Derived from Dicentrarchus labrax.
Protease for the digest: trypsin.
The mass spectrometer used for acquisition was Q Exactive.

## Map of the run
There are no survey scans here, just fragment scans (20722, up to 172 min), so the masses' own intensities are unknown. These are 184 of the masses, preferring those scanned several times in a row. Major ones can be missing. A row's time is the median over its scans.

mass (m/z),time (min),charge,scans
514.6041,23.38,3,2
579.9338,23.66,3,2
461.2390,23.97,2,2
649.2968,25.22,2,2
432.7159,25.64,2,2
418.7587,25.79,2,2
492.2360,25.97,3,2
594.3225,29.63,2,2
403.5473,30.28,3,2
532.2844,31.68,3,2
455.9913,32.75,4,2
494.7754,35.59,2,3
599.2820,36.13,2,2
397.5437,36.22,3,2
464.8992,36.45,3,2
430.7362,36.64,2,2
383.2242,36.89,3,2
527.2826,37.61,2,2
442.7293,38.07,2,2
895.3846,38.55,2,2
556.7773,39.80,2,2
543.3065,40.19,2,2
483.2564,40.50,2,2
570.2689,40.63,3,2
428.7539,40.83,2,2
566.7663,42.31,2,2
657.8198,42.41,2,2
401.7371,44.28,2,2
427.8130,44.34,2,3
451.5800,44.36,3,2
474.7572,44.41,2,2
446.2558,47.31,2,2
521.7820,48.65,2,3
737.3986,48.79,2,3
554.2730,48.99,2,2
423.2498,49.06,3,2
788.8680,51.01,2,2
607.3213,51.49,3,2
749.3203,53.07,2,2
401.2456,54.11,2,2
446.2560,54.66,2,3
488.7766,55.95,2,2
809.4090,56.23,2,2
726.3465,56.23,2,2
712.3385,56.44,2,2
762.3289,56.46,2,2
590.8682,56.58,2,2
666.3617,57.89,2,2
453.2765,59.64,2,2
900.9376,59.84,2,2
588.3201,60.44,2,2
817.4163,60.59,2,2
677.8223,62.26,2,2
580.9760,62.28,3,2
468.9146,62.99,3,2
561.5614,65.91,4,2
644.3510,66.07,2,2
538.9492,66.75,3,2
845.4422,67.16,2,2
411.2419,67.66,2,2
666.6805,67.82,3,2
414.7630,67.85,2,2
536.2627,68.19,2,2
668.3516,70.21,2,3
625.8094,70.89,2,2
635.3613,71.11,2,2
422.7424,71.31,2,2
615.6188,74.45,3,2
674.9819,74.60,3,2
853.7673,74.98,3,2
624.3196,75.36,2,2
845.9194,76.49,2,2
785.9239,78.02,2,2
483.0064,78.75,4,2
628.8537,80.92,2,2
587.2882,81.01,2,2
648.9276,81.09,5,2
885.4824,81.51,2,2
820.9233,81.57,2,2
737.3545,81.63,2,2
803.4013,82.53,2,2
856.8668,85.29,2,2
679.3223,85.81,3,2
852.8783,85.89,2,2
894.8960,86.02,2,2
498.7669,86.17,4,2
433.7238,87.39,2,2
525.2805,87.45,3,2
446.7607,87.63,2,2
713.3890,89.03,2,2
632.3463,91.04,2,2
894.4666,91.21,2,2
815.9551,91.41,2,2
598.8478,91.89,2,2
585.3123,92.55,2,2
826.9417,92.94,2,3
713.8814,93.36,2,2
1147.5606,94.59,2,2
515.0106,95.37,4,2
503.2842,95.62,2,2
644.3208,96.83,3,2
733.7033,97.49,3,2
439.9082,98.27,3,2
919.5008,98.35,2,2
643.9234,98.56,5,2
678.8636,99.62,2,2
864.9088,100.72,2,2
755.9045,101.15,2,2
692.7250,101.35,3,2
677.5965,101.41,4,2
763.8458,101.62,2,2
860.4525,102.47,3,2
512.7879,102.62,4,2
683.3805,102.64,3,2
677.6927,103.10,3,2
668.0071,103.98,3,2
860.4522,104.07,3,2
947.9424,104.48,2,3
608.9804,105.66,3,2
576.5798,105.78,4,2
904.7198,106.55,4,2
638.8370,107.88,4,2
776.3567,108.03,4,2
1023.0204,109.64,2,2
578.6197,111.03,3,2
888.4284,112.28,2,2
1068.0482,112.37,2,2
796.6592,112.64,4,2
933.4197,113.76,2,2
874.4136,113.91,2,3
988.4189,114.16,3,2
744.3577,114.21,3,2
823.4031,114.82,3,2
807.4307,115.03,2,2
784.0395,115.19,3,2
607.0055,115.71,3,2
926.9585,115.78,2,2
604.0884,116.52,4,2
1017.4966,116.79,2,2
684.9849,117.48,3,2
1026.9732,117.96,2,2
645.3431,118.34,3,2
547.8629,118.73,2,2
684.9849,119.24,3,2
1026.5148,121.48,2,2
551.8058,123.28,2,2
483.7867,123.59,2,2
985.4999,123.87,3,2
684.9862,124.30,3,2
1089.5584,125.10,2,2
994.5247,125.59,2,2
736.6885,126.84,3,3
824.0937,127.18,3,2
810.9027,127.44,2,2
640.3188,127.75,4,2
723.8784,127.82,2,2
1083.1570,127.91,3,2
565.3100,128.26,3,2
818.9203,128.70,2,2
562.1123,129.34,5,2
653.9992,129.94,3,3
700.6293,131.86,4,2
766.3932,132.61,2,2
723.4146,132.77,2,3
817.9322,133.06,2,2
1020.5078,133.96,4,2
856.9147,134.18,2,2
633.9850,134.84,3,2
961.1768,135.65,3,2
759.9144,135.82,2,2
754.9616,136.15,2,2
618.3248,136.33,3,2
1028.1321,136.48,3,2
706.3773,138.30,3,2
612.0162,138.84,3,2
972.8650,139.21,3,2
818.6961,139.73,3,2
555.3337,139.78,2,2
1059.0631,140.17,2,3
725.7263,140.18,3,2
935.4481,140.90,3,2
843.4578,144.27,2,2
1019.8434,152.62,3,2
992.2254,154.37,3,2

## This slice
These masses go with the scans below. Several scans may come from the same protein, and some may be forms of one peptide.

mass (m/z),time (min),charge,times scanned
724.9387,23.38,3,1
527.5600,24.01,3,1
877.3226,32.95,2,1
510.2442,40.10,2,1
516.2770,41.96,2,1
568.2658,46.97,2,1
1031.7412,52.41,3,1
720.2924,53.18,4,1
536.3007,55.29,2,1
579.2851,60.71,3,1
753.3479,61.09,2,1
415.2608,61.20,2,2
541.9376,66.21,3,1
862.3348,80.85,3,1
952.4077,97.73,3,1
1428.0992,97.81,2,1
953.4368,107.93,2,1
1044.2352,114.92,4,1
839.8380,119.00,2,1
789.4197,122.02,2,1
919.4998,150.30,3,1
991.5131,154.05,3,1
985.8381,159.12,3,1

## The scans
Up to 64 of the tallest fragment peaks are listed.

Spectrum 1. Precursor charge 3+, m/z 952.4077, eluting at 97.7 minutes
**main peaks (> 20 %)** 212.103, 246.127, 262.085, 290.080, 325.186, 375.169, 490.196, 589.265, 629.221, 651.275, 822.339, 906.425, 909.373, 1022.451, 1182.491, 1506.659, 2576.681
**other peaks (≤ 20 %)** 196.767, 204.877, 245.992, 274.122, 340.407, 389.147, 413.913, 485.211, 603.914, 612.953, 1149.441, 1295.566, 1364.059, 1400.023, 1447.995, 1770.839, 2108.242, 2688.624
Explained peaks: 246.127: y4++; 651.275: y5 +C(+57.02); 822.339: y7 +GN; 909.373: y8 +S; 1022.451: y9 +L; 1182.491: y10 +C(+57.02); 1295.566: y11 +I; 1506.659: y13 +PN; 262.085: b2 +TC(+57.02); 375.169: b3 +L; 490.196: b4 +D; 589.265: b5 +V; 212.103: internal-NP; 274.122: internal-C(+57.02)L; 290.080: internal-EC(+57.02); 325.186: internal-LNP; 389.147: internal-C(+57.02)LD
Top candidate: TC(+57.02)LDVDEC(+57.02)ELNPNIC(+57.02)LSGNC(+57.02)ENTK
Reliability: firm

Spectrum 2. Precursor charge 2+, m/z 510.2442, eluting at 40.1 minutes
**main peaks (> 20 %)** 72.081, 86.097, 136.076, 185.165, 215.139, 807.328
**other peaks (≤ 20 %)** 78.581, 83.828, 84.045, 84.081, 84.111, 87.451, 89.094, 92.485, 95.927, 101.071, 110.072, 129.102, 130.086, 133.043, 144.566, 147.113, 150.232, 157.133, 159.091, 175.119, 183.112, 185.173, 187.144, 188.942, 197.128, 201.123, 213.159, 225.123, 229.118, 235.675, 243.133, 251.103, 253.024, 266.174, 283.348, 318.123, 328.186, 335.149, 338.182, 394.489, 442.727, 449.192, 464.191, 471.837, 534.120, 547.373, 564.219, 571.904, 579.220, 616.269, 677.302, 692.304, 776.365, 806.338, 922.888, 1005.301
Explained peaks: 175.119: y1 +R; 335.149: y2 +C(+57.02); 464.191: y3 +E; 579.220: y4 +D; 692.304: y5 +I; 807.328: y6 +D; 213.159: b2 +VI; 328.186: b3 +D; 318.123: y2-NH3; 185.165: a2; 201.123: internal-ID-CO; 229.118: internal-ID; 72.081: imm V; 84.045: imm E-H2O; 86.097: imm L/I; 133.043: imm C(cam)
Top candidate: VIDIDEC(+57.02)R
Reliability: firm

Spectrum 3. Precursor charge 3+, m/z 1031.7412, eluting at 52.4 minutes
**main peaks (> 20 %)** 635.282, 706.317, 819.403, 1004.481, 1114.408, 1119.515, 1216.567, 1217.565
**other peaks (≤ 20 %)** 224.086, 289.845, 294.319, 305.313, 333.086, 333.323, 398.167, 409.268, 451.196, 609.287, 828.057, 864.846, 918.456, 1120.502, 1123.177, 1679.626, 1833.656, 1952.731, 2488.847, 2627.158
Explained peaks: 451.196: y4; 635.282: y6 +PS; 706.317: y7 +A; 819.403: y8 +I; 1004.481: y10 +GQ; 1119.515: y11 +N(+0.98); 1216.567: y12 +P; 1114.408: b10; 333.086: internal-C(+57.02)GD; 398.167: internal-PN(+0.98)GQ; 1217.565: y12 13C
Top candidate: SSC(+57.02)GDGFC(+57.02)SRPNMC(+57.02)TC(+57.02)PN(+0.98)GQIAPSC(+57.02)GSK
Reliability: good

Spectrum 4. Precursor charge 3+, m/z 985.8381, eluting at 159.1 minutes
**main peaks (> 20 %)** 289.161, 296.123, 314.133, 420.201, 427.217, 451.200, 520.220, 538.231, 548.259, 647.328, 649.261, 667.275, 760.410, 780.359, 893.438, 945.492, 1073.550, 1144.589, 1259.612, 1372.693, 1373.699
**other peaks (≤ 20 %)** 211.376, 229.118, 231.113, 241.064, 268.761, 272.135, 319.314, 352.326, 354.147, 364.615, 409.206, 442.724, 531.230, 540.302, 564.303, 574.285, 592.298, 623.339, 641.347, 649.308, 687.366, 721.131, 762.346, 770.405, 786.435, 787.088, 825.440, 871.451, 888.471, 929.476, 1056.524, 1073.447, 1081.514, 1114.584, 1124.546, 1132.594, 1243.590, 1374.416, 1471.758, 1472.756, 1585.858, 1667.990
Explained peaks: 289.161: y2 +NR; 420.201: y3 +M; 548.259: y4 +Q; 647.328: y5 +V; 760.410: y6 +L; 888.471: y7 +Q; 945.492: y8 +G; 1073.550: y9 +Q; 1144.589: y10 +A; 1259.612: y11 +D; 1372.693: y12 +L; 1471.758: y13 +V; 241.064: b2 +C(+39.99)P; 354.147: b3 +L; 451.200: b4 +P; 538.231: b5 +S; 667.275: b6 +E; 780.359: b7 +L; 893.438: b8 +L; 272.135: y2-NH3; 531.230: y4-NH3; 871.451: y7-NH3; 1056.524: y9-NH3; 520.220: b5-H2O; 649.261: b6-H2O; 762.346: b7-H2O; 229.118: internal-LD; 296.123: internal-PSE-H2O; 314.133: internal-PSE; 427.217: internal-LPSE; 540.302: internal-PSELL; 641.347: internal-PSELLT; 1373.699: y12 13C; 1472.756: y13 13C
Top candidate: C(+39.99)PLPSELLTFTELVLDAQGQLVQMNR
Reliability: fair

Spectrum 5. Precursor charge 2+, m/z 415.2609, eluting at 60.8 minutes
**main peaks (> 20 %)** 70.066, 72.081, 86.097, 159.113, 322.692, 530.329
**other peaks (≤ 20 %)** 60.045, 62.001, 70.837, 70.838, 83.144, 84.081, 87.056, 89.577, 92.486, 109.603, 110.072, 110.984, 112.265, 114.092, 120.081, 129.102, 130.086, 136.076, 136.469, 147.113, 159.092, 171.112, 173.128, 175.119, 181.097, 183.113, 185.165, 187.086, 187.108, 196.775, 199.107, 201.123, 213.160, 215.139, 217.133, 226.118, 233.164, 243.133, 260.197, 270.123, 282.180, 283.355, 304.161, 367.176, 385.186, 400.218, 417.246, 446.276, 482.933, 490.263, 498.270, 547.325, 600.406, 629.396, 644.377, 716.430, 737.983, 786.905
Explained peaks: 175.119: y1 +R; 304.161: y2 +E; 417.246: y3 +L; 530.329: y4 +L; 629.396: y5 +V; 716.430: y6 +S; 201.123: b2 +LS; 400.218: y3-NH3; 183.113: b2-H2O; 282.180: b3-H2O; 173.128: a2; 60.045: imm S; 72.081: imm V; 86.097: imm L/I
Top candidate: LSVLLER
Reliability: good

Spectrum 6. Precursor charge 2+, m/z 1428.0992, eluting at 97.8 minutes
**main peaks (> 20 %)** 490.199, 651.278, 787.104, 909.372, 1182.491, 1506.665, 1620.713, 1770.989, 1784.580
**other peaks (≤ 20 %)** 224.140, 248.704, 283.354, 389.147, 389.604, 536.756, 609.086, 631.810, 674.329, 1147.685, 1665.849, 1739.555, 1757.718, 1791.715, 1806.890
The same neutral mass as scan 1, in a different charge state and at about the same time. Recurring here: scan 1's b4, y5, y8, y10 and y13.
Explained peaks: 651.278: y5; 909.372: y8 +SGN; 1182.491: y10 +C(+57.02)L; 1506.665: y13 +PNI; 1620.713: y14 +N; 490.199: b4; 389.147: internal-C(+57.02)LD
Top candidate: TC(+57.02)LDVDEC(+57.02)ELNPNIC(+57.02)LSGNC(+57.02)ENTK
Reliability: good

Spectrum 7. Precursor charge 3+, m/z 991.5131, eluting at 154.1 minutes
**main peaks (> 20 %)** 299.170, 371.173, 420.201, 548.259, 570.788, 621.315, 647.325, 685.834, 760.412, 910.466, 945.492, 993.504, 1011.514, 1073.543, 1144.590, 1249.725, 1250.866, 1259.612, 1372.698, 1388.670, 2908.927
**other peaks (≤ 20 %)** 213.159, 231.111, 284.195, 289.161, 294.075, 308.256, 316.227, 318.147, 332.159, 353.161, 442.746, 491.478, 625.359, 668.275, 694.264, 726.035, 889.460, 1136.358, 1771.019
Explained peaks: 289.161: y2 +NR; 420.201: y3 +M; 548.259: y4 +Q; 647.325: y5 +V; 760.412: y6 +L; 945.492: y8 +GQ; 1073.543: y9 +Q; 1144.590: y10 +A; 1372.698: y12 +LD; 371.173: b3 +C(+57.02)PL; 910.466: b8; 1011.514: b9 +T; 1388.670: b12 +FTE; 353.161: b3-H2O; 993.504: b9-H2O; 213.159: internal-LV; 299.170: internal-GQL
Top candidate: C(+57.02)PLPSELLTFTELVLDAQGQLVQMNR
Reliability: firm

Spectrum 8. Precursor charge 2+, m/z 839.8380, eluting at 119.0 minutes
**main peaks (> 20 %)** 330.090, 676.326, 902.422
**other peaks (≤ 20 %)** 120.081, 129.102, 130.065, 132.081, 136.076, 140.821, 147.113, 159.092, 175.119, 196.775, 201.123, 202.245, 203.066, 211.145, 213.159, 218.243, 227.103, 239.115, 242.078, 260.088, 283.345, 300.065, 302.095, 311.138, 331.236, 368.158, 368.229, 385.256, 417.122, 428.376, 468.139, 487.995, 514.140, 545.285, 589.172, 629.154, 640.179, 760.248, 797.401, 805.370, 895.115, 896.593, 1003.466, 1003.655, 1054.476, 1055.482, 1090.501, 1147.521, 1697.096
Explained peaks: 175.119: y1 +R; 385.256: y3 +PI; 545.285: y4 +C(+57.02); 676.326: y5 +M; 805.370: y6 +E; 902.422: y7 +P; 1003.466: y8 +T; 1090.501: y9 +S; 1147.521: y10 +G; 330.090: b2 +C(+39.99)W; 417.122: b3 +S; 589.172: b5 +DG; 368.229: y3-NH3; 514.140: b4-H2O; 302.095: a2; 203.066: internal-SD; 211.145: internal-PI; 227.103: internal-PE; 242.078: internal-SDG-H2O; 260.088: internal-SDG; 159.092: imm W
Top candidate: C(+39.99)WSDGSTPEMC(+57.02)PIR
Reliability: fair

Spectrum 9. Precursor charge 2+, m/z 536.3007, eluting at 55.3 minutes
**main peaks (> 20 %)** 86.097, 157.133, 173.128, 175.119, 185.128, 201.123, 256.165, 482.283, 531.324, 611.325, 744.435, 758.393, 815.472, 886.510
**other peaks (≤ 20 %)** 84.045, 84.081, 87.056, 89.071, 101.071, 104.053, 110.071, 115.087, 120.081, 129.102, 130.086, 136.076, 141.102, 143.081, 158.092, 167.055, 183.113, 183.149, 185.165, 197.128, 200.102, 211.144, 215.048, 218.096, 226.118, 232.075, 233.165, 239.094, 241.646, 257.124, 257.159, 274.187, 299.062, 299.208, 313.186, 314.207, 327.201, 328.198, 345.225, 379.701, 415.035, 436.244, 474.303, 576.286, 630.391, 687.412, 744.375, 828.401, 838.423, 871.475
Explained peaks: 175.119: y1 +R; 345.225: y3 +GI; 482.283: y4 +H; 241.646: y4++; 611.325: y5 +E; 758.393: y6 +F; 379.701: y6++; 871.475: y7 +L; 436.244: y7++; 201.123: b2 +SL; 314.207: b3 +L; 158.092: y1-NH3; 328.198: y3-NH3; 183.113: b2-H2O; 173.128: a2; 84.045: imm E-H2O; 86.097: imm L/I; 110.071: imm H; 120.081: imm F
Top candidate: SLLFEHGIR
Reliability: firm

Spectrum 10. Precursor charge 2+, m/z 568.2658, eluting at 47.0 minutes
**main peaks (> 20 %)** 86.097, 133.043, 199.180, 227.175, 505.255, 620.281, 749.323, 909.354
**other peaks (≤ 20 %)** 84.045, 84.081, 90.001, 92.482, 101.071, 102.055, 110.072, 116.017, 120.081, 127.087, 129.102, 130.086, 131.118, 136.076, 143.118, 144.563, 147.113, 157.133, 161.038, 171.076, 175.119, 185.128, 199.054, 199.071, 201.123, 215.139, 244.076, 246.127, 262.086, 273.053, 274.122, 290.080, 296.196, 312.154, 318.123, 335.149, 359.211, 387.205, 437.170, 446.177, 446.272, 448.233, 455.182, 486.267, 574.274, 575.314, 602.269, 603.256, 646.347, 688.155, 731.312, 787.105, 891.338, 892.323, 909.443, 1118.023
Explained peaks: 175.119: y1 +R; 335.149: y2 +C(+57.02); 448.233: y3 +L; 505.255: y4 +G; 620.281: y5 +N(+0.98); 749.323: y6 +E; 909.354: y7 +C(+57.02); 455.182: y7++; 227.175: b2 +LL; 387.205: b3 +C(+57.02); 318.123: y2-NH3; 603.256: y5-NH3; 731.312: y6-H2O; 891.338: y7-H2O; 892.323: y7-NH3; 446.177: y7-H2O++; 199.180: a2; 359.211: a3; 246.127: internal-LC(+57.02)-CO; 262.086: internal-C(+57.02)E-CO; 274.122: internal-LC(+57.02); 290.080: internal-C(+57.02)E; 84.045: imm E-H2O; 86.097: imm L/I; 102.055: imm E; 133.043: imm C(cam)
Top candidate: LLC(+57.02)EN(+0.98)GLC(+57.02)R
Reliability: firm

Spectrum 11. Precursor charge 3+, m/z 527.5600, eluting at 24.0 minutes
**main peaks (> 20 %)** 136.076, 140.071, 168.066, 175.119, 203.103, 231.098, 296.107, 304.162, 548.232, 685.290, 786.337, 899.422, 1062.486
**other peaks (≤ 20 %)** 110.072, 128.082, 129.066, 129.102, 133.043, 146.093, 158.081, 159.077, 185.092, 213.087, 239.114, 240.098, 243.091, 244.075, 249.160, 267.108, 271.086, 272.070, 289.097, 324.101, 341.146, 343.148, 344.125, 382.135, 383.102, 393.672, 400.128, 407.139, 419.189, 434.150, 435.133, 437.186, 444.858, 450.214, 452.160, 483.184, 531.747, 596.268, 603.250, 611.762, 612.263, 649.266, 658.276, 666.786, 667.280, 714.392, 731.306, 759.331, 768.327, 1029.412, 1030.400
Explained peaks: 175.119: y1 +R; 304.162: y2 +E; 419.189: y3 +D; 548.232: y4 +E; 685.290: y5 +H; 343.148: y5++; 786.337: y6 +T; 393.672: y6++; 899.422: y7 +L; 450.214: y7++; 1062.486: y8 +Y; 531.747: y8++; 611.762: y9++ +C(+57.02); 231.098: b2 +TE; 667.280: y5-H2O; 768.327: y6-H2O; 603.250: y9-NH3++; 666.786: y10-H2O++; 731.306: y11-H2O++; 213.087: b2-H2O; 341.146: b3-H2O; 203.103: a2; 239.114: internal-TH; 267.108: internal-HE; 289.097: internal-QC(+57.02); 296.107: internal-C(+57.02)Y-CO; 324.101: internal-C(+57.02)Y; 382.135: internal-HED; 437.186: internal-C(+57.02)YL; 452.160: internal-QC(+57.02)Y; 483.184: internal-THED; 110.072: imm H; 133.043: imm C(cam); 136.076: imm Y; 612.263: y9++ 13C
Top candidate: TEQC(+57.02)YLTHEDER
Reliability: firm

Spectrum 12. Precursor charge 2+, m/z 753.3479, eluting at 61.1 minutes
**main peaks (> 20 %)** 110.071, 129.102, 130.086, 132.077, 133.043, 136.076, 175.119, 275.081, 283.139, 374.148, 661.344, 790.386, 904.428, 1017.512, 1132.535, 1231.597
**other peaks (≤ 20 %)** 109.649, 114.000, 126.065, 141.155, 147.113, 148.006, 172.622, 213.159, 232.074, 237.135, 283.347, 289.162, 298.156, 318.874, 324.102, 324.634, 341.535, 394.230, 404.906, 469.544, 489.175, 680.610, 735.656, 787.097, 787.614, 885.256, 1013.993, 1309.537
Explained peaks: 175.119: y1 +R; 289.162: y2 +N; 661.344: y5 +C(+57.02)LV; 790.386: y6 +E; 904.428: y7 +N; 1017.512: y8 +I; 1132.535: y9 +D; 1231.597: y10 +V; 275.081: b2 +NC(+57.02); 374.148: b3 +V; 489.175: b4 +D; 213.159: internal-LV; 133.043: imm C(cam)
Top candidate: NC(+57.02)VDINEC(+57.02)LVNR
Reliability: firm

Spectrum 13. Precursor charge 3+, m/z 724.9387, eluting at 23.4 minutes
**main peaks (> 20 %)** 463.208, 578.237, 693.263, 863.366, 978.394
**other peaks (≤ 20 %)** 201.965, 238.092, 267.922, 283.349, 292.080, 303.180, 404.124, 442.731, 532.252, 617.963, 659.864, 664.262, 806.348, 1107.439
Explained peaks: 303.180: y3 +AGR; 463.208: y4 +C(+57.02); 578.237: y5 +D; 693.263: y6 +D; 806.348: y7 +I; 863.366: y8 +G; 978.394: y9 +D; 1107.439: y10 +E; 292.080: b2 +MC(+57.02); 404.124: internal-NEC(+57.02)
Top candidate: MC(+57.02)KDQNEC(+57.02)EDGIDDC(+57.02)AGR
Reliability: firm

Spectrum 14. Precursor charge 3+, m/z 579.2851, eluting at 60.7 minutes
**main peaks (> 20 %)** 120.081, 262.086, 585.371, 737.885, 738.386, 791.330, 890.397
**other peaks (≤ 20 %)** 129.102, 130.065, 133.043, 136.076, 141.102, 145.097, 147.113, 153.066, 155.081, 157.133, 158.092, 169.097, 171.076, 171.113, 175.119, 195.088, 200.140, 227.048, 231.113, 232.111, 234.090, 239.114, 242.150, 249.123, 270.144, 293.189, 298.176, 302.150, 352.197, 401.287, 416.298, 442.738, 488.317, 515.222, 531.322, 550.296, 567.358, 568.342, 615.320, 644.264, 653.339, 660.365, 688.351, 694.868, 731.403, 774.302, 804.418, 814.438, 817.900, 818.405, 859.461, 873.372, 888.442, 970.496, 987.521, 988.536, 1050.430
Explained peaks: 175.119: y1 +R; 401.287: y3 +LL; 488.317: y4 +S; 585.371: y5 +P; 293.189: y5++; 814.438: y7 +ND; 550.296: y9++ +RE; 688.351: y11++ +FE; 737.885: y12++ +V; 817.900: y13++ +C(+57.02); 262.086: b2 +TC(+57.02); 158.092: y1-NH3; 567.358: y5-H2O; 568.342: y5-NH3; 234.090: a2; 298.176: internal-PSL; 515.222: internal-REND; 120.081: imm F; 133.043: imm C(cam); 738.386: y12++ 13C; 818.405: y13++ 13C
Top candidate: TC(+57.02)VFERENDPSLLR
Reliability: firm

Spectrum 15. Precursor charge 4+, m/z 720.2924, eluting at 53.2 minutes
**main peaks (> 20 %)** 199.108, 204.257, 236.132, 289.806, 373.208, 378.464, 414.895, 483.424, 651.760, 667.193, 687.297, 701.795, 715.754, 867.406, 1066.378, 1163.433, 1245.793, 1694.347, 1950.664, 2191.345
Explained peaks: 373.208: y3 +PEK; 1066.378: y8; 1163.433: y9 +P; 651.760: b11++
Top candidate: HRVDAC(+57.02)C(+57.02)C(+57.02)SVGVAWGPEC(+57.02)DEC(+57.02)PEK
Reliability: tentative

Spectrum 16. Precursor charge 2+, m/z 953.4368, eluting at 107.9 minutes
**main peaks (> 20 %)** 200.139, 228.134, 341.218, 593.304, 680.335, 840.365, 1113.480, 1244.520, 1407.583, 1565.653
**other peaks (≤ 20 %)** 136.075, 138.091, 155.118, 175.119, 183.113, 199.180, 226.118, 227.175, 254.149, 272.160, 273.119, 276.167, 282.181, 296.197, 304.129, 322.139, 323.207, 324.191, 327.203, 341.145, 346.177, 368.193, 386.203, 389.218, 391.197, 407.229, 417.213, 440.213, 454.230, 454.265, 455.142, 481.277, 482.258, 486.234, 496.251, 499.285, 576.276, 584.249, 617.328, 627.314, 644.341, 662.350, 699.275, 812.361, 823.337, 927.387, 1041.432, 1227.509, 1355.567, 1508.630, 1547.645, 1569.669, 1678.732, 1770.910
Explained peaks: 175.119: y1 +R; 276.167: y2 +T; 496.251: y4 +GY; 593.304: y5 +P; 680.335: y6 +S; 840.365: y7 +C(+57.02); 1113.480: y9 +C(+57.02)I; 1244.520: y10 +M; 1407.583: y11 +Y; 1508.630: y12 +T; 1565.653: y13 +G; 1678.732: y14 +I; 228.134: b2 +NL; 341.218: b3 +I; 499.285: b5 +GT; 662.350: b6 +Y; 576.276: y5-NH3; 823.337: y7-NH3; 1547.645: y13-H2O; 323.207: b3-H2O; 324.191: b3-NH3; 481.277: b5-H2O; 482.258: b5-NH3; 644.341: b6-H2O; 200.139: a2; 199.180: internal-LI-CO; 227.175: internal-LI; 254.149: internal-IGT-H2O; 272.160: internal-IGT; 304.129: internal-GTY-H2O; 322.139: internal-GTY; 455.142: internal-YMC(+57.02); 136.075: imm Y
Top candidate: NLIGTYMC(+57.02)IC(+57.02)SPGYTR
Reliability: firm
Likely co-fragmented peptide: IPQDVQWNDIDYMDR/2 at m/z 954.43, with 454.230: b4; 584.249: y4; 699.275: y5; 812.361: y6; 927.387: y7; 1041.432: y8; 1227.509: y9; 1355.567: y10; 1569.669: y12

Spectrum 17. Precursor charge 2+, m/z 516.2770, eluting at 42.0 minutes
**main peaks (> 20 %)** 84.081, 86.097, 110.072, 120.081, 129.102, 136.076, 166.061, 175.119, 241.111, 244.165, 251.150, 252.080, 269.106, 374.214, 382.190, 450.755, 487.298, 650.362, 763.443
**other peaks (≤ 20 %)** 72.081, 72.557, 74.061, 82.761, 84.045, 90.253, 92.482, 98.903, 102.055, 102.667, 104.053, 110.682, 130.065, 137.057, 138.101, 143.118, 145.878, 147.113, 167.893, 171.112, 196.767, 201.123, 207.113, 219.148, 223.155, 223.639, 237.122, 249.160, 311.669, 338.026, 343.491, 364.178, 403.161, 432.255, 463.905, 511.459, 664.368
Explained peaks: 175.119: y1 +R; 374.214: y4 +GAA; 487.298: y5 +L; 650.362: y6 +Y; 763.443: y7 +L; 450.755: y8++ +H; 269.106: b2 +MH; 382.190: b3 +L; 364.178: b3-H2O; 241.111: a2; 143.118: internal-LG-CO; 171.112: internal-LG; 223.155: internal-HL-CO; 251.150: internal-HL; 86.097: imm L/I; 104.053: imm M; 110.072: imm H; 136.076: imm Y
Top candidate: MHLYLGAAR
Reliability: firm

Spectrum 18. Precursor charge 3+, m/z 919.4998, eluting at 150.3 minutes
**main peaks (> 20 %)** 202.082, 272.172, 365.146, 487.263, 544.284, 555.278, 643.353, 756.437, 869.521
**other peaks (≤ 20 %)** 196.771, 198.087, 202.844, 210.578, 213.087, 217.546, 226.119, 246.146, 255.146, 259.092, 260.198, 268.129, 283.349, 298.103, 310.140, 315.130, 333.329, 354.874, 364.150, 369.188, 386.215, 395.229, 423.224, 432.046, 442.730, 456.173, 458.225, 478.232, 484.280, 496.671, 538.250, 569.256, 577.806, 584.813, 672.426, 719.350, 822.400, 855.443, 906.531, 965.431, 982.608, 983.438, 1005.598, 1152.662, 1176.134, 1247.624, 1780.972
Explained peaks: 272.172: y2 +PR; 386.215: y3 +N; 487.263: y4 +T; 544.284: y5 +G; 643.353: y6 +V; 756.437: y7 +L; 869.521: y8 +L; 982.608: y9 +L; 1780.972: y17; 202.082: b2 +SN; 365.146: b3 +Y; 478.232: b4 +L; 255.146: y2-NH3; 369.188: y3-NH3; 259.092: internal-EE
Top candidate: SNYLLNTGIAGIEEADLLLLVGTNPR
Reliability: good

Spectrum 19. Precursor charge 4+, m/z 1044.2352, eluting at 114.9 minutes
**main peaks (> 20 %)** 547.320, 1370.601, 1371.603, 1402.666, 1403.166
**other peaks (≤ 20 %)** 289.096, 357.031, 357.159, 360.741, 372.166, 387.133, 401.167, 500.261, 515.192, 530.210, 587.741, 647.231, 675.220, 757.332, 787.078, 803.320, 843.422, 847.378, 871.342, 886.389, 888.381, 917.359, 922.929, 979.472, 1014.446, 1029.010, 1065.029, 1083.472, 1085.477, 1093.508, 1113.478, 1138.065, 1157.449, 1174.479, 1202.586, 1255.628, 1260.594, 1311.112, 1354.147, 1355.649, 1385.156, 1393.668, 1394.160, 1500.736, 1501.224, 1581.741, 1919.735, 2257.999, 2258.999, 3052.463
Explained peaks: 547.320: y5; 1255.628: y11; 922.929: y16++; 979.472: y17++ +L; 1029.010: y18++ +V; 1138.065: y20++ +FA; 1202.586: y21++ +E; 1354.147: y24++ +STD; 1402.666: y25++ +P; 1500.736: y27++ +PV; 372.166: b3 +AWN; 500.261: b4 +K; 886.389: b7 +PC(+57.02)E; 1014.446: b8 +Q; 1174.479: b9 +C(+57.02); 587.741: b9++; 1370.601: b11 +PV; 1393.668: y25-H2O++; 1394.160: y25-NH3++; 1157.449: b9-NH3; 289.096: internal-QC(+57.02); 357.159: internal-C(+57.02)PV; 387.133: internal-PC(+57.02)E; 401.167: internal-PSTD; 515.192: internal-PC(+57.02)EQ; 530.210: internal-PSTDE; 675.220: internal-PC(+57.02)EQC(+57.02); 1371.603: b11 13C; 1403.166: y25++ 13C
Top candidate: AWNKPC(+57.02)EQC(+57.02)PVPSTDEFAVLC(+57.02)GSERPGYYIDITTGR
Reliability: good

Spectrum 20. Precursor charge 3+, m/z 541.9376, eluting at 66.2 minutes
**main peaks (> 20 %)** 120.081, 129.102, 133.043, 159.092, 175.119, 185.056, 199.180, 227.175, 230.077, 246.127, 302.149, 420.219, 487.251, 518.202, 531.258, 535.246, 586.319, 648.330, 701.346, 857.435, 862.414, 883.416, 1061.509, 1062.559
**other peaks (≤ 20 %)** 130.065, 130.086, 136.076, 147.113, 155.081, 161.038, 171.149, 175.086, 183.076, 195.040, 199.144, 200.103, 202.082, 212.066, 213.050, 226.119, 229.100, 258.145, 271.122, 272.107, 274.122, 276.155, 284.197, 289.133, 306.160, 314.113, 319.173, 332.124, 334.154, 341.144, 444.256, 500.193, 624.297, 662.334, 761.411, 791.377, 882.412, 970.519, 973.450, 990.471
Explained peaks: 175.119: y1 +R; 319.173: y3 +SG; 420.219: y4 +T; 535.246: y5 +D; 648.330: y6 +L; 761.411: y7 +L; 1062.559: y10 +PGF; 274.122: b2 +C(+57.02)I; 302.149: y3-NH3; 133.043: a1; 246.127: a2; 120.081: imm F
Top candidate: C(+57.02)IC(+57.02)KPGFLLDTSGR
Reliability: firm

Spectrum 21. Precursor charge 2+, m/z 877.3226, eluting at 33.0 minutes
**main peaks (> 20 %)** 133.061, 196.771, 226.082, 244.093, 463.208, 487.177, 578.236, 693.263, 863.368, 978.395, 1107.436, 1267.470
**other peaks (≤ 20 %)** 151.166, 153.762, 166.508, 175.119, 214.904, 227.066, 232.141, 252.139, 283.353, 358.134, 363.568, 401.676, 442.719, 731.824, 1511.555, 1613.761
Compared with scan 13, this peptide measures about 419.16 Da lighter. Recurring here: that scan's y4, y5, y6, y8, y9 and y10.
Explained peaks: 175.119: y1 +R; 232.141: y2 +G; 463.208: y4 +C(+57.02)A; 578.236: y5 +D; 693.263: y6 +D; 863.368: y8 +GI; 978.395: y9 +D; 1107.436: y10 +E; 1267.470: y11 +C(+57.02); 244.093: b2 +DQ; 358.134: b3 +N; 487.177: b4 +E; 226.082: b2-H2O; 227.066: b2-NH3
Top candidate: DQNEC(+57.02)EDGIDDC(+57.02)AGR
Reliability: firm

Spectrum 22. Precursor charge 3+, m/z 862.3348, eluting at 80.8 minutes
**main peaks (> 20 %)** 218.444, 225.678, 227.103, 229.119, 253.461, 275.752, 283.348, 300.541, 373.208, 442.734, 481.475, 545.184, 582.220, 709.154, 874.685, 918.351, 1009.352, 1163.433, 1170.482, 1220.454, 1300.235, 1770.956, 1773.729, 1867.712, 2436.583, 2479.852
Explained peaks: 373.208: y3 +PEK; 1163.433: y9; 582.220: y9++; 1220.454: y10 +G; 1009.352: b9
Top candidate: VDAC(+57.02)C(+57.02)C(+57.02)SVGVAWGPEC(+57.02)DEC(+57.02)PEK
Reliability: tentative

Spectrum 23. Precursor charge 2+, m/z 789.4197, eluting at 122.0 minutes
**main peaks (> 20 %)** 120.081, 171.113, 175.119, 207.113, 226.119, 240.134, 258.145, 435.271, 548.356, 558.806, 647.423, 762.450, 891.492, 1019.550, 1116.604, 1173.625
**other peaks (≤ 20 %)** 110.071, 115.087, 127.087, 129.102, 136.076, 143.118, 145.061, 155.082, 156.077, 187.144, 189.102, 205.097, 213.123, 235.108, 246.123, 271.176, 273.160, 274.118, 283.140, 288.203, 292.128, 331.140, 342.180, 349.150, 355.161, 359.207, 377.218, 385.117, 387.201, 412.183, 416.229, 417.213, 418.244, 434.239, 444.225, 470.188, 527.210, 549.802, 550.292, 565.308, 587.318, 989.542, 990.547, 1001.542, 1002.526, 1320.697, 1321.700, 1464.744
Explained peaks: 175.119: y1 +R; 288.203: y2 +L; 435.271: y3 +F; 548.356: y4 +L; 647.423: y5 +V; 762.450: y6 +D; 891.492: y7 +E; 1019.550: y8 +Q; 1116.604: y9 +P; 558.806: y9++; 1173.625: y10 +G; 587.318: y10++; 1320.697: y11 +F; 1464.744: y13 +GS; 171.113: b2 +IG; 258.145: b3 +S; 271.176: y2-NH3; 418.244: y3-NH3; 1001.542: y8-H2O; 1002.526: y8-NH3; 549.802: y9-H2O++; 550.292: y9-NH3++; 240.134: b3-H2O; 387.201: b4-H2O; 444.225: b5-H2O; 143.118: a2; 127.087: internal-GP-CO; 145.061: internal-GS; 155.082: internal-GP; 205.097: internal-FG; 207.113: internal-SF-CO; 226.119: internal-PQ; 235.108: internal-SF; 274.118: internal-GSF-H2O; 283.140: internal-GPQ; 292.128: internal-GSF; 349.150: internal-GSFG; 355.161: internal-PQE; 412.183: internal-GPQE; 470.188: internal-PQED; 120.081: imm F; 1321.700: y11 13C
Top candidate: IGSFGPQEDVLFLR
Reliability: firm

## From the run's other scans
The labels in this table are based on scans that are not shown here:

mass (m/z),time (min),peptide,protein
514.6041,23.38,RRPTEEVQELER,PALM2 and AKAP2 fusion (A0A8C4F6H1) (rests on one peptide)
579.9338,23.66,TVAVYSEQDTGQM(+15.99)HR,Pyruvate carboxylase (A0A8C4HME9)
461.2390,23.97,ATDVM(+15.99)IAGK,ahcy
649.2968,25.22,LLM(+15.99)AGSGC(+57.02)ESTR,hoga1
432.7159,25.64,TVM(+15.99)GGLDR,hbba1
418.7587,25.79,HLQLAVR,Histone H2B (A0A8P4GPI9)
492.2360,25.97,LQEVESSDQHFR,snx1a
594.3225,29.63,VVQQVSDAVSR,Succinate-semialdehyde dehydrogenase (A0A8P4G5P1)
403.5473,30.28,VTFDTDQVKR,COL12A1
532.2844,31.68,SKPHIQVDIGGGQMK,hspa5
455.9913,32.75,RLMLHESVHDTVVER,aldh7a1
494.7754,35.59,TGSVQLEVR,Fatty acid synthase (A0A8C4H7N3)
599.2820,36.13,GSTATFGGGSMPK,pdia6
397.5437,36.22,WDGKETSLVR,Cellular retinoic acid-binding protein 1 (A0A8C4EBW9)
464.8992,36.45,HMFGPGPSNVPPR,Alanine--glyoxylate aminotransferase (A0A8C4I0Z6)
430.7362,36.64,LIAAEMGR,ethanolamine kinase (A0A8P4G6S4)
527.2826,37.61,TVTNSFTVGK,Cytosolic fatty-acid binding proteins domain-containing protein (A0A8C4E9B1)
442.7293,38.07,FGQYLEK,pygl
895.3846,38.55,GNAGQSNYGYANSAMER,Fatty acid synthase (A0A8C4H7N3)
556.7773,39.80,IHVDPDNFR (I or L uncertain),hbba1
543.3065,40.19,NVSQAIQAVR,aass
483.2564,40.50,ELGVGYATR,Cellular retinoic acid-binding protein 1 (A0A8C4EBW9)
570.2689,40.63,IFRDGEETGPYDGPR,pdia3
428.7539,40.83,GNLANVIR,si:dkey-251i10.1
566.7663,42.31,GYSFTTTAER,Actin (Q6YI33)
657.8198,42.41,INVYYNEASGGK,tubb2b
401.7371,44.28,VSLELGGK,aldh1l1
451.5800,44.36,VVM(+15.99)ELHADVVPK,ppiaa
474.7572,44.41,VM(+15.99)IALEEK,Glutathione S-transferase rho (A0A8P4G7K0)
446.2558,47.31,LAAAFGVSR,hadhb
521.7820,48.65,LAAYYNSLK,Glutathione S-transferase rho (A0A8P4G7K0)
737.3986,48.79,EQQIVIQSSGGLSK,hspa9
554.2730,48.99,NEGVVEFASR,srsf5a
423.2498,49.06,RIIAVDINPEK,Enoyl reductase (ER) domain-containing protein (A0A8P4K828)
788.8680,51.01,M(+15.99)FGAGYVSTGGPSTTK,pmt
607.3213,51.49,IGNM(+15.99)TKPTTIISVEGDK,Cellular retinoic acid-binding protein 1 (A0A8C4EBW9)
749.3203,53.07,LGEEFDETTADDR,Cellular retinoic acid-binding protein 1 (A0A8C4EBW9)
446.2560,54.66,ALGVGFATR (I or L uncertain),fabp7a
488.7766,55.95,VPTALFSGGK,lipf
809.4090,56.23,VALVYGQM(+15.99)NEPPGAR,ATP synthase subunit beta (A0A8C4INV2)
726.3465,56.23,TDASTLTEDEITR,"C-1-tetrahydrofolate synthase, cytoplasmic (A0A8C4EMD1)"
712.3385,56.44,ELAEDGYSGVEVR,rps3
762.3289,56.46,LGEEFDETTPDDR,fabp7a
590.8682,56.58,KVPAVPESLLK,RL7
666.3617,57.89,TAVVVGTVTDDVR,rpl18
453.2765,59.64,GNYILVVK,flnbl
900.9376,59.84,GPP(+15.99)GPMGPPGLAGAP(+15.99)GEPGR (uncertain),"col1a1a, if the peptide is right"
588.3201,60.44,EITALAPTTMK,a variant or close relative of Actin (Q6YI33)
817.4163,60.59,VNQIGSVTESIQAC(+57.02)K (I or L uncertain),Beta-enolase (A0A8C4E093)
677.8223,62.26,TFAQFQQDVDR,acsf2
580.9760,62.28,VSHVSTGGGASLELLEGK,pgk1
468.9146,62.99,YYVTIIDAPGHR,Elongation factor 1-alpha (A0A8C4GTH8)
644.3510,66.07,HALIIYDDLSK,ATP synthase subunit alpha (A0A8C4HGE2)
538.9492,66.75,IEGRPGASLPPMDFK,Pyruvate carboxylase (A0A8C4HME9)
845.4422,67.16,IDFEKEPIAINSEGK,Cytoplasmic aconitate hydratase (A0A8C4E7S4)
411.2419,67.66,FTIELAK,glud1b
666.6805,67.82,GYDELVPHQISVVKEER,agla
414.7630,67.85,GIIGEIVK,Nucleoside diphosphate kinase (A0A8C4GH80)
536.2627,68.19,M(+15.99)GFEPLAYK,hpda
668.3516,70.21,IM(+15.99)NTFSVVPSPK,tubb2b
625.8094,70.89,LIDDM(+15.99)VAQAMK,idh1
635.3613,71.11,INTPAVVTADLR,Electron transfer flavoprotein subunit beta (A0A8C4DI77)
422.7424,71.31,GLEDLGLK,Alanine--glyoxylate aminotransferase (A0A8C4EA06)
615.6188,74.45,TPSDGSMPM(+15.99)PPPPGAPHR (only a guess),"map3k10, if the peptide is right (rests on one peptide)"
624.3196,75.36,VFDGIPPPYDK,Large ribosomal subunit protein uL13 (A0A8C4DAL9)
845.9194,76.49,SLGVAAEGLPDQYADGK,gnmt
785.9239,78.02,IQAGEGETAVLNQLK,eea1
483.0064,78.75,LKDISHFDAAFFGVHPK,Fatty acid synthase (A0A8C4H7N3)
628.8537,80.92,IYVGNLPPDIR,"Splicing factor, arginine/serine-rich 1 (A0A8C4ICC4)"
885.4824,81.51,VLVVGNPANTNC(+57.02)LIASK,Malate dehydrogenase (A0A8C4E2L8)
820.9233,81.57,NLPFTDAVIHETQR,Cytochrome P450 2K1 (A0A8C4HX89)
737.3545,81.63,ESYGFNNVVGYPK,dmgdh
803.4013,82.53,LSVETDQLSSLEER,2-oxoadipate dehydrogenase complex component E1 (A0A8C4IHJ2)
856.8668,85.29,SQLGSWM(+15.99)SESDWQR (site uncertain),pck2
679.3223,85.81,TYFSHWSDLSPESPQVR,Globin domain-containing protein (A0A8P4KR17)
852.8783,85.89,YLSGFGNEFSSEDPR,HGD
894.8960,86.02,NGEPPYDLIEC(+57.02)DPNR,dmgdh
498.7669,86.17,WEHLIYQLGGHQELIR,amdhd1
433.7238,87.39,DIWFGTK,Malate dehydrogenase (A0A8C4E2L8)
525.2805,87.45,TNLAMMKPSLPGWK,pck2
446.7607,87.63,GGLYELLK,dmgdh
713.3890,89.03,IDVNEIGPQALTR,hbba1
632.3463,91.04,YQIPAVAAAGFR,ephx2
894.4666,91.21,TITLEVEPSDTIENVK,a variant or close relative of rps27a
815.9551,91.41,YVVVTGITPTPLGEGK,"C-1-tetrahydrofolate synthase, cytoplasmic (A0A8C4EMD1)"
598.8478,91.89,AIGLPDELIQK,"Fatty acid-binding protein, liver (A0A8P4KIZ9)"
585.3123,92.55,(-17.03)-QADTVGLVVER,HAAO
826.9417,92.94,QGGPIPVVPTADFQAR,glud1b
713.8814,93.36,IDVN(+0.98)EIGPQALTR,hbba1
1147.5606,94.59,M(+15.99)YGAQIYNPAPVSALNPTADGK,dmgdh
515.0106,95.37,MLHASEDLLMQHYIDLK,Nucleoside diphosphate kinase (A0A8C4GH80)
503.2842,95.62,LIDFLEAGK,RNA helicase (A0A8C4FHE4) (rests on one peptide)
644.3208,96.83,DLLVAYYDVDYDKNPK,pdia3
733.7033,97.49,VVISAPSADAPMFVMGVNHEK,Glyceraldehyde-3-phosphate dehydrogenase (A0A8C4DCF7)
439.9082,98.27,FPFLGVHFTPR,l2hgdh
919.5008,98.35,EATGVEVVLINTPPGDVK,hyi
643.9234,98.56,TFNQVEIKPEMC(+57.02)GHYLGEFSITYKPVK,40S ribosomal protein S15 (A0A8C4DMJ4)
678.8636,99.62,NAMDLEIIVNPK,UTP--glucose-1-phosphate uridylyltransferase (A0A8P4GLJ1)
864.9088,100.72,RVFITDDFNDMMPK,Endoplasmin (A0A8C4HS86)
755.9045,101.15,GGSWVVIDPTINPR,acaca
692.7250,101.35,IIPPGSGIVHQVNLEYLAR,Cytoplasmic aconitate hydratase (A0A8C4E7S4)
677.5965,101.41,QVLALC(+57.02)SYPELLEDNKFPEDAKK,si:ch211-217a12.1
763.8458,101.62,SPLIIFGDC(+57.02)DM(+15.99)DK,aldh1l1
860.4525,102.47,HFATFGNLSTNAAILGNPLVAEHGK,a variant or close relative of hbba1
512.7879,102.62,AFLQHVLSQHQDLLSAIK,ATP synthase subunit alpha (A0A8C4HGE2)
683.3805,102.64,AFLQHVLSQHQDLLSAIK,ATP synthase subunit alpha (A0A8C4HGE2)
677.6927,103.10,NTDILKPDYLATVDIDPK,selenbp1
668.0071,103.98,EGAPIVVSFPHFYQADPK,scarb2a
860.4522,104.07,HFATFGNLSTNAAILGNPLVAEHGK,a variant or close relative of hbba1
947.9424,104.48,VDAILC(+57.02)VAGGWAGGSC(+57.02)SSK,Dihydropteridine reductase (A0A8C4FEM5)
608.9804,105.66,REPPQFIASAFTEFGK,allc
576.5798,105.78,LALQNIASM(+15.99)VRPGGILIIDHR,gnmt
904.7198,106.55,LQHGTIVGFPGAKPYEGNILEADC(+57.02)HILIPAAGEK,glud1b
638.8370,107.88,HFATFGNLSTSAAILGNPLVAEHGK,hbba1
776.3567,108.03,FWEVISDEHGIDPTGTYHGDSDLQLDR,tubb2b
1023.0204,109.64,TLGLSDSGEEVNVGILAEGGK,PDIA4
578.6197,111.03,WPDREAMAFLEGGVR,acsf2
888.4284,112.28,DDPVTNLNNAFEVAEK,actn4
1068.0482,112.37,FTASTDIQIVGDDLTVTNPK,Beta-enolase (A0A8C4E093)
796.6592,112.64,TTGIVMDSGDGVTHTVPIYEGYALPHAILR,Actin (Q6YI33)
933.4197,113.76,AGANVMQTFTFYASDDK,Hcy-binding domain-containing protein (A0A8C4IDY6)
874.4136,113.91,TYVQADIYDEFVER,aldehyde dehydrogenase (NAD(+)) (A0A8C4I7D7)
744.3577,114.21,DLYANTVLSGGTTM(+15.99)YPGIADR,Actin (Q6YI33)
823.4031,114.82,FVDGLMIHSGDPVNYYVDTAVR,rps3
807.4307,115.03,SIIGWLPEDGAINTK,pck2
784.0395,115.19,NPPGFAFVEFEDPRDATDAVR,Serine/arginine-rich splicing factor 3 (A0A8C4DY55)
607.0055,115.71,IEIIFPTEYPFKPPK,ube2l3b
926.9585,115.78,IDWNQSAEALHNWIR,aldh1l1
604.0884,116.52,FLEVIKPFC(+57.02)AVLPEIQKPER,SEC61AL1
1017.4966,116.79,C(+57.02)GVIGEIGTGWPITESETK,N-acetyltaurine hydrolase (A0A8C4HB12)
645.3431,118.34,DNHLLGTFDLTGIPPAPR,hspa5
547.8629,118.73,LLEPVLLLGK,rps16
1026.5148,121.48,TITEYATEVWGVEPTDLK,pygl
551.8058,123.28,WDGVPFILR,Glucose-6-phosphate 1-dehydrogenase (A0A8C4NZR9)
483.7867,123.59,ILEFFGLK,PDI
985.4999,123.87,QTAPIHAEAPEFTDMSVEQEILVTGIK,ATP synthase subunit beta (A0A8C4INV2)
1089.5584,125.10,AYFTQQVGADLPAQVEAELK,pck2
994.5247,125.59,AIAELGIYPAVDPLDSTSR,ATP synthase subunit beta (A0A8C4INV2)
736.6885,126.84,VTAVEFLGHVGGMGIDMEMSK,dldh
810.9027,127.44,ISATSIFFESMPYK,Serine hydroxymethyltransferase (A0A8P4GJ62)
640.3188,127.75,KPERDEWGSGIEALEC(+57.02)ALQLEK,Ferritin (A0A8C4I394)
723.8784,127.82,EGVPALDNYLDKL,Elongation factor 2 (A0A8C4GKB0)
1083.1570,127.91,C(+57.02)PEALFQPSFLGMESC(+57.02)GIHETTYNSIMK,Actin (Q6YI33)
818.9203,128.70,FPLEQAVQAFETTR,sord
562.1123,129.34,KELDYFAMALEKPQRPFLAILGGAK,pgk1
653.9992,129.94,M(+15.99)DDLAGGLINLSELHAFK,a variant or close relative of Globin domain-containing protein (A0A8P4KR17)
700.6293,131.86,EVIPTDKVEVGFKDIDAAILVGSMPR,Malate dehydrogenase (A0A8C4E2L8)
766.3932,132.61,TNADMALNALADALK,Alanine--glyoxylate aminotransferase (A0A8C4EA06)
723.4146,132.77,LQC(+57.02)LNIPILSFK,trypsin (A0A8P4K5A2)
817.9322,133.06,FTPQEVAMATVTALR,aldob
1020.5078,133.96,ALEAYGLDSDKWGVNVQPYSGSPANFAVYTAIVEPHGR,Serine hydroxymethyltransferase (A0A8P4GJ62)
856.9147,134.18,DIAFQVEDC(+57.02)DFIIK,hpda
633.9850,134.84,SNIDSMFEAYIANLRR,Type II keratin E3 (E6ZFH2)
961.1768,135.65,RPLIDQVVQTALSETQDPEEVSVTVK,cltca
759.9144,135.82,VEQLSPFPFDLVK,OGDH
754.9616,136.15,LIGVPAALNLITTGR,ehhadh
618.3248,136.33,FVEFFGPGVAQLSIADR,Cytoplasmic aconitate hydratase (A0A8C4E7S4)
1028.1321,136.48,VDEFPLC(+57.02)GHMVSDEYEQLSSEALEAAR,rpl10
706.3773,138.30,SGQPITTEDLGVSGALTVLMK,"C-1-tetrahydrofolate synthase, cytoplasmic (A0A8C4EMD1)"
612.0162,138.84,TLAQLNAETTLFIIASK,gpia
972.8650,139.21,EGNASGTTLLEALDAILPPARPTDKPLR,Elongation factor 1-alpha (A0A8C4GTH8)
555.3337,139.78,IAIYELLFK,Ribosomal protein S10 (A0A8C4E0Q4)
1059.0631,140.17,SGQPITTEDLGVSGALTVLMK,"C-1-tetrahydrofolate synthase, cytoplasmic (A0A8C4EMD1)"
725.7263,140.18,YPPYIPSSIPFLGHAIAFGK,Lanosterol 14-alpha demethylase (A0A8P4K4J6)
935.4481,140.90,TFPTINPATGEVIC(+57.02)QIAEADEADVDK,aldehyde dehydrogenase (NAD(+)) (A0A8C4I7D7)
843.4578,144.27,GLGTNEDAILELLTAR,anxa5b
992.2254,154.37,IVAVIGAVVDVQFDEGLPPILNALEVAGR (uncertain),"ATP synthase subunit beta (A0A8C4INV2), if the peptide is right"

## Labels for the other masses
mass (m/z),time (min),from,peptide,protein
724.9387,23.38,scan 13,MC(+57.02)KDQNEC(+57.02)EDGIDDC(+57.02)AGR,fbn1
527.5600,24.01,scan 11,TEQC(+57.02)YLTHEDER,fbn1
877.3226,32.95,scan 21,DQNEC(+57.02)EDGIDDC(+57.02)AGR,fbn1
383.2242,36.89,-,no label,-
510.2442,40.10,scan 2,VIDIDEC(+57.02)R,fbn1
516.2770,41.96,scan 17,MHLYLGAAR,acaca
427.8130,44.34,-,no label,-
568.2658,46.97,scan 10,LLC(+57.02)EN(+0.98)GLC(+57.02)R,fbn1
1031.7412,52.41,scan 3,SSC(+57.02)GDGFC(+57.02)SRPNMC(+57.02)TC(+57.02)PN(+0.98)GQIAPSC(+57.02)GSK,fbn1
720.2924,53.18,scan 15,HRVDAC(+57.02)C(+57.02)C(+57.02)SVGVAWGPEC(+57.02)DEC(+57.02)PEK (uncertain),"fbn1, if the peptide is right"
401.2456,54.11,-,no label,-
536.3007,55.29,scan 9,SLLFEHGIR,acaca
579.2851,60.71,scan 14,TC(+57.02)VFERENDPSLLR,acaca
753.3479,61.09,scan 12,NC(+57.02)VDINEC(+57.02)LVNR,a variant or close relative of fbn1
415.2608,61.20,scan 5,LSVLLER,Regulator of microtubule dynamics protein 2 (A0A8C4FA86)
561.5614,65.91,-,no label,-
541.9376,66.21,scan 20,C(+57.02)IC(+57.02)KPGFLLDTSGR,fbn1
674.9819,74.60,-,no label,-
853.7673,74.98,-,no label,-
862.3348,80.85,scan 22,VDAC(+57.02)C(+57.02)C(+57.02)SVGVAWGPEC(+57.02)DEC(+57.02)PEK (uncertain),"fbn1, if the peptide is right"
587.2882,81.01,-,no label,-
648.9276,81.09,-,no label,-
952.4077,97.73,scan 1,TC(+57.02)LDVDEC(+57.02)ELNPNIC(+57.02)LSGNC(+57.02)ENTK,fbn1
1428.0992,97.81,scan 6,TC(+57.02)LDVDEC(+57.02)ELNPNIC(+57.02)LSGNC(+57.02)ENTK,fbn1
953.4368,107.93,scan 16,NLIGTYMC(+57.02)IC(+57.02)SPGYTR,fbn1
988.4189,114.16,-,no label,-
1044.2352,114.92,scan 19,AWNKPC(+57.02)EQC(+57.02)PVPSTDEFAVLC(+57.02)GSERPGYYIDITTGR,fbn1
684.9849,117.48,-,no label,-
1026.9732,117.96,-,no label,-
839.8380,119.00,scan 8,C(+39.99)WSDGSTPEMC(+57.02)PIR (uncertain),"fbn1, if the peptide is right"
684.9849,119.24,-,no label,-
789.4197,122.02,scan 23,IGSFGPQEDVLFLR,acaca
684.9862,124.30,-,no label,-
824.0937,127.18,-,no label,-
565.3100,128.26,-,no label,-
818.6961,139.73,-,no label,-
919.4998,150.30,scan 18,SNYLLNTGIAGIEEADLLLLVGTNPR,"NADH-ubiquinone oxidoreductase 75 kDa subunit, mitochondrial (A0A8C4ES99)"
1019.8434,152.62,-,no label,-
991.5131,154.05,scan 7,C(+57.02)PLPSELLTFTELVLDAQGQLVQMNR,acaca
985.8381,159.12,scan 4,C(+39.99)PLPSELLTFTELVLDAQGQLVQMNR (uncertain),"acaca, if the peptide is right"

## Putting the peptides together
- Scans 1, 2, 3, 6, 10, 11, 12, 13, 16, 19, 20 and 21: 11 peptides of Fibrillin-1 (fbn1, A0A8P4KN02) or of its close relatives. Scans 8, 15 and 22 may belong here too.
- Scans 7, 9, 14, 17 and 23: 5 peptides of acetyl-CoA carboxylase (acaca, A0A8C4HG19). These scans cover residues 780-793, 1407-1415, 1476-1484, 1707-1732 and 1770-1783 of its 2429 residues. Scan 4 may belong here too.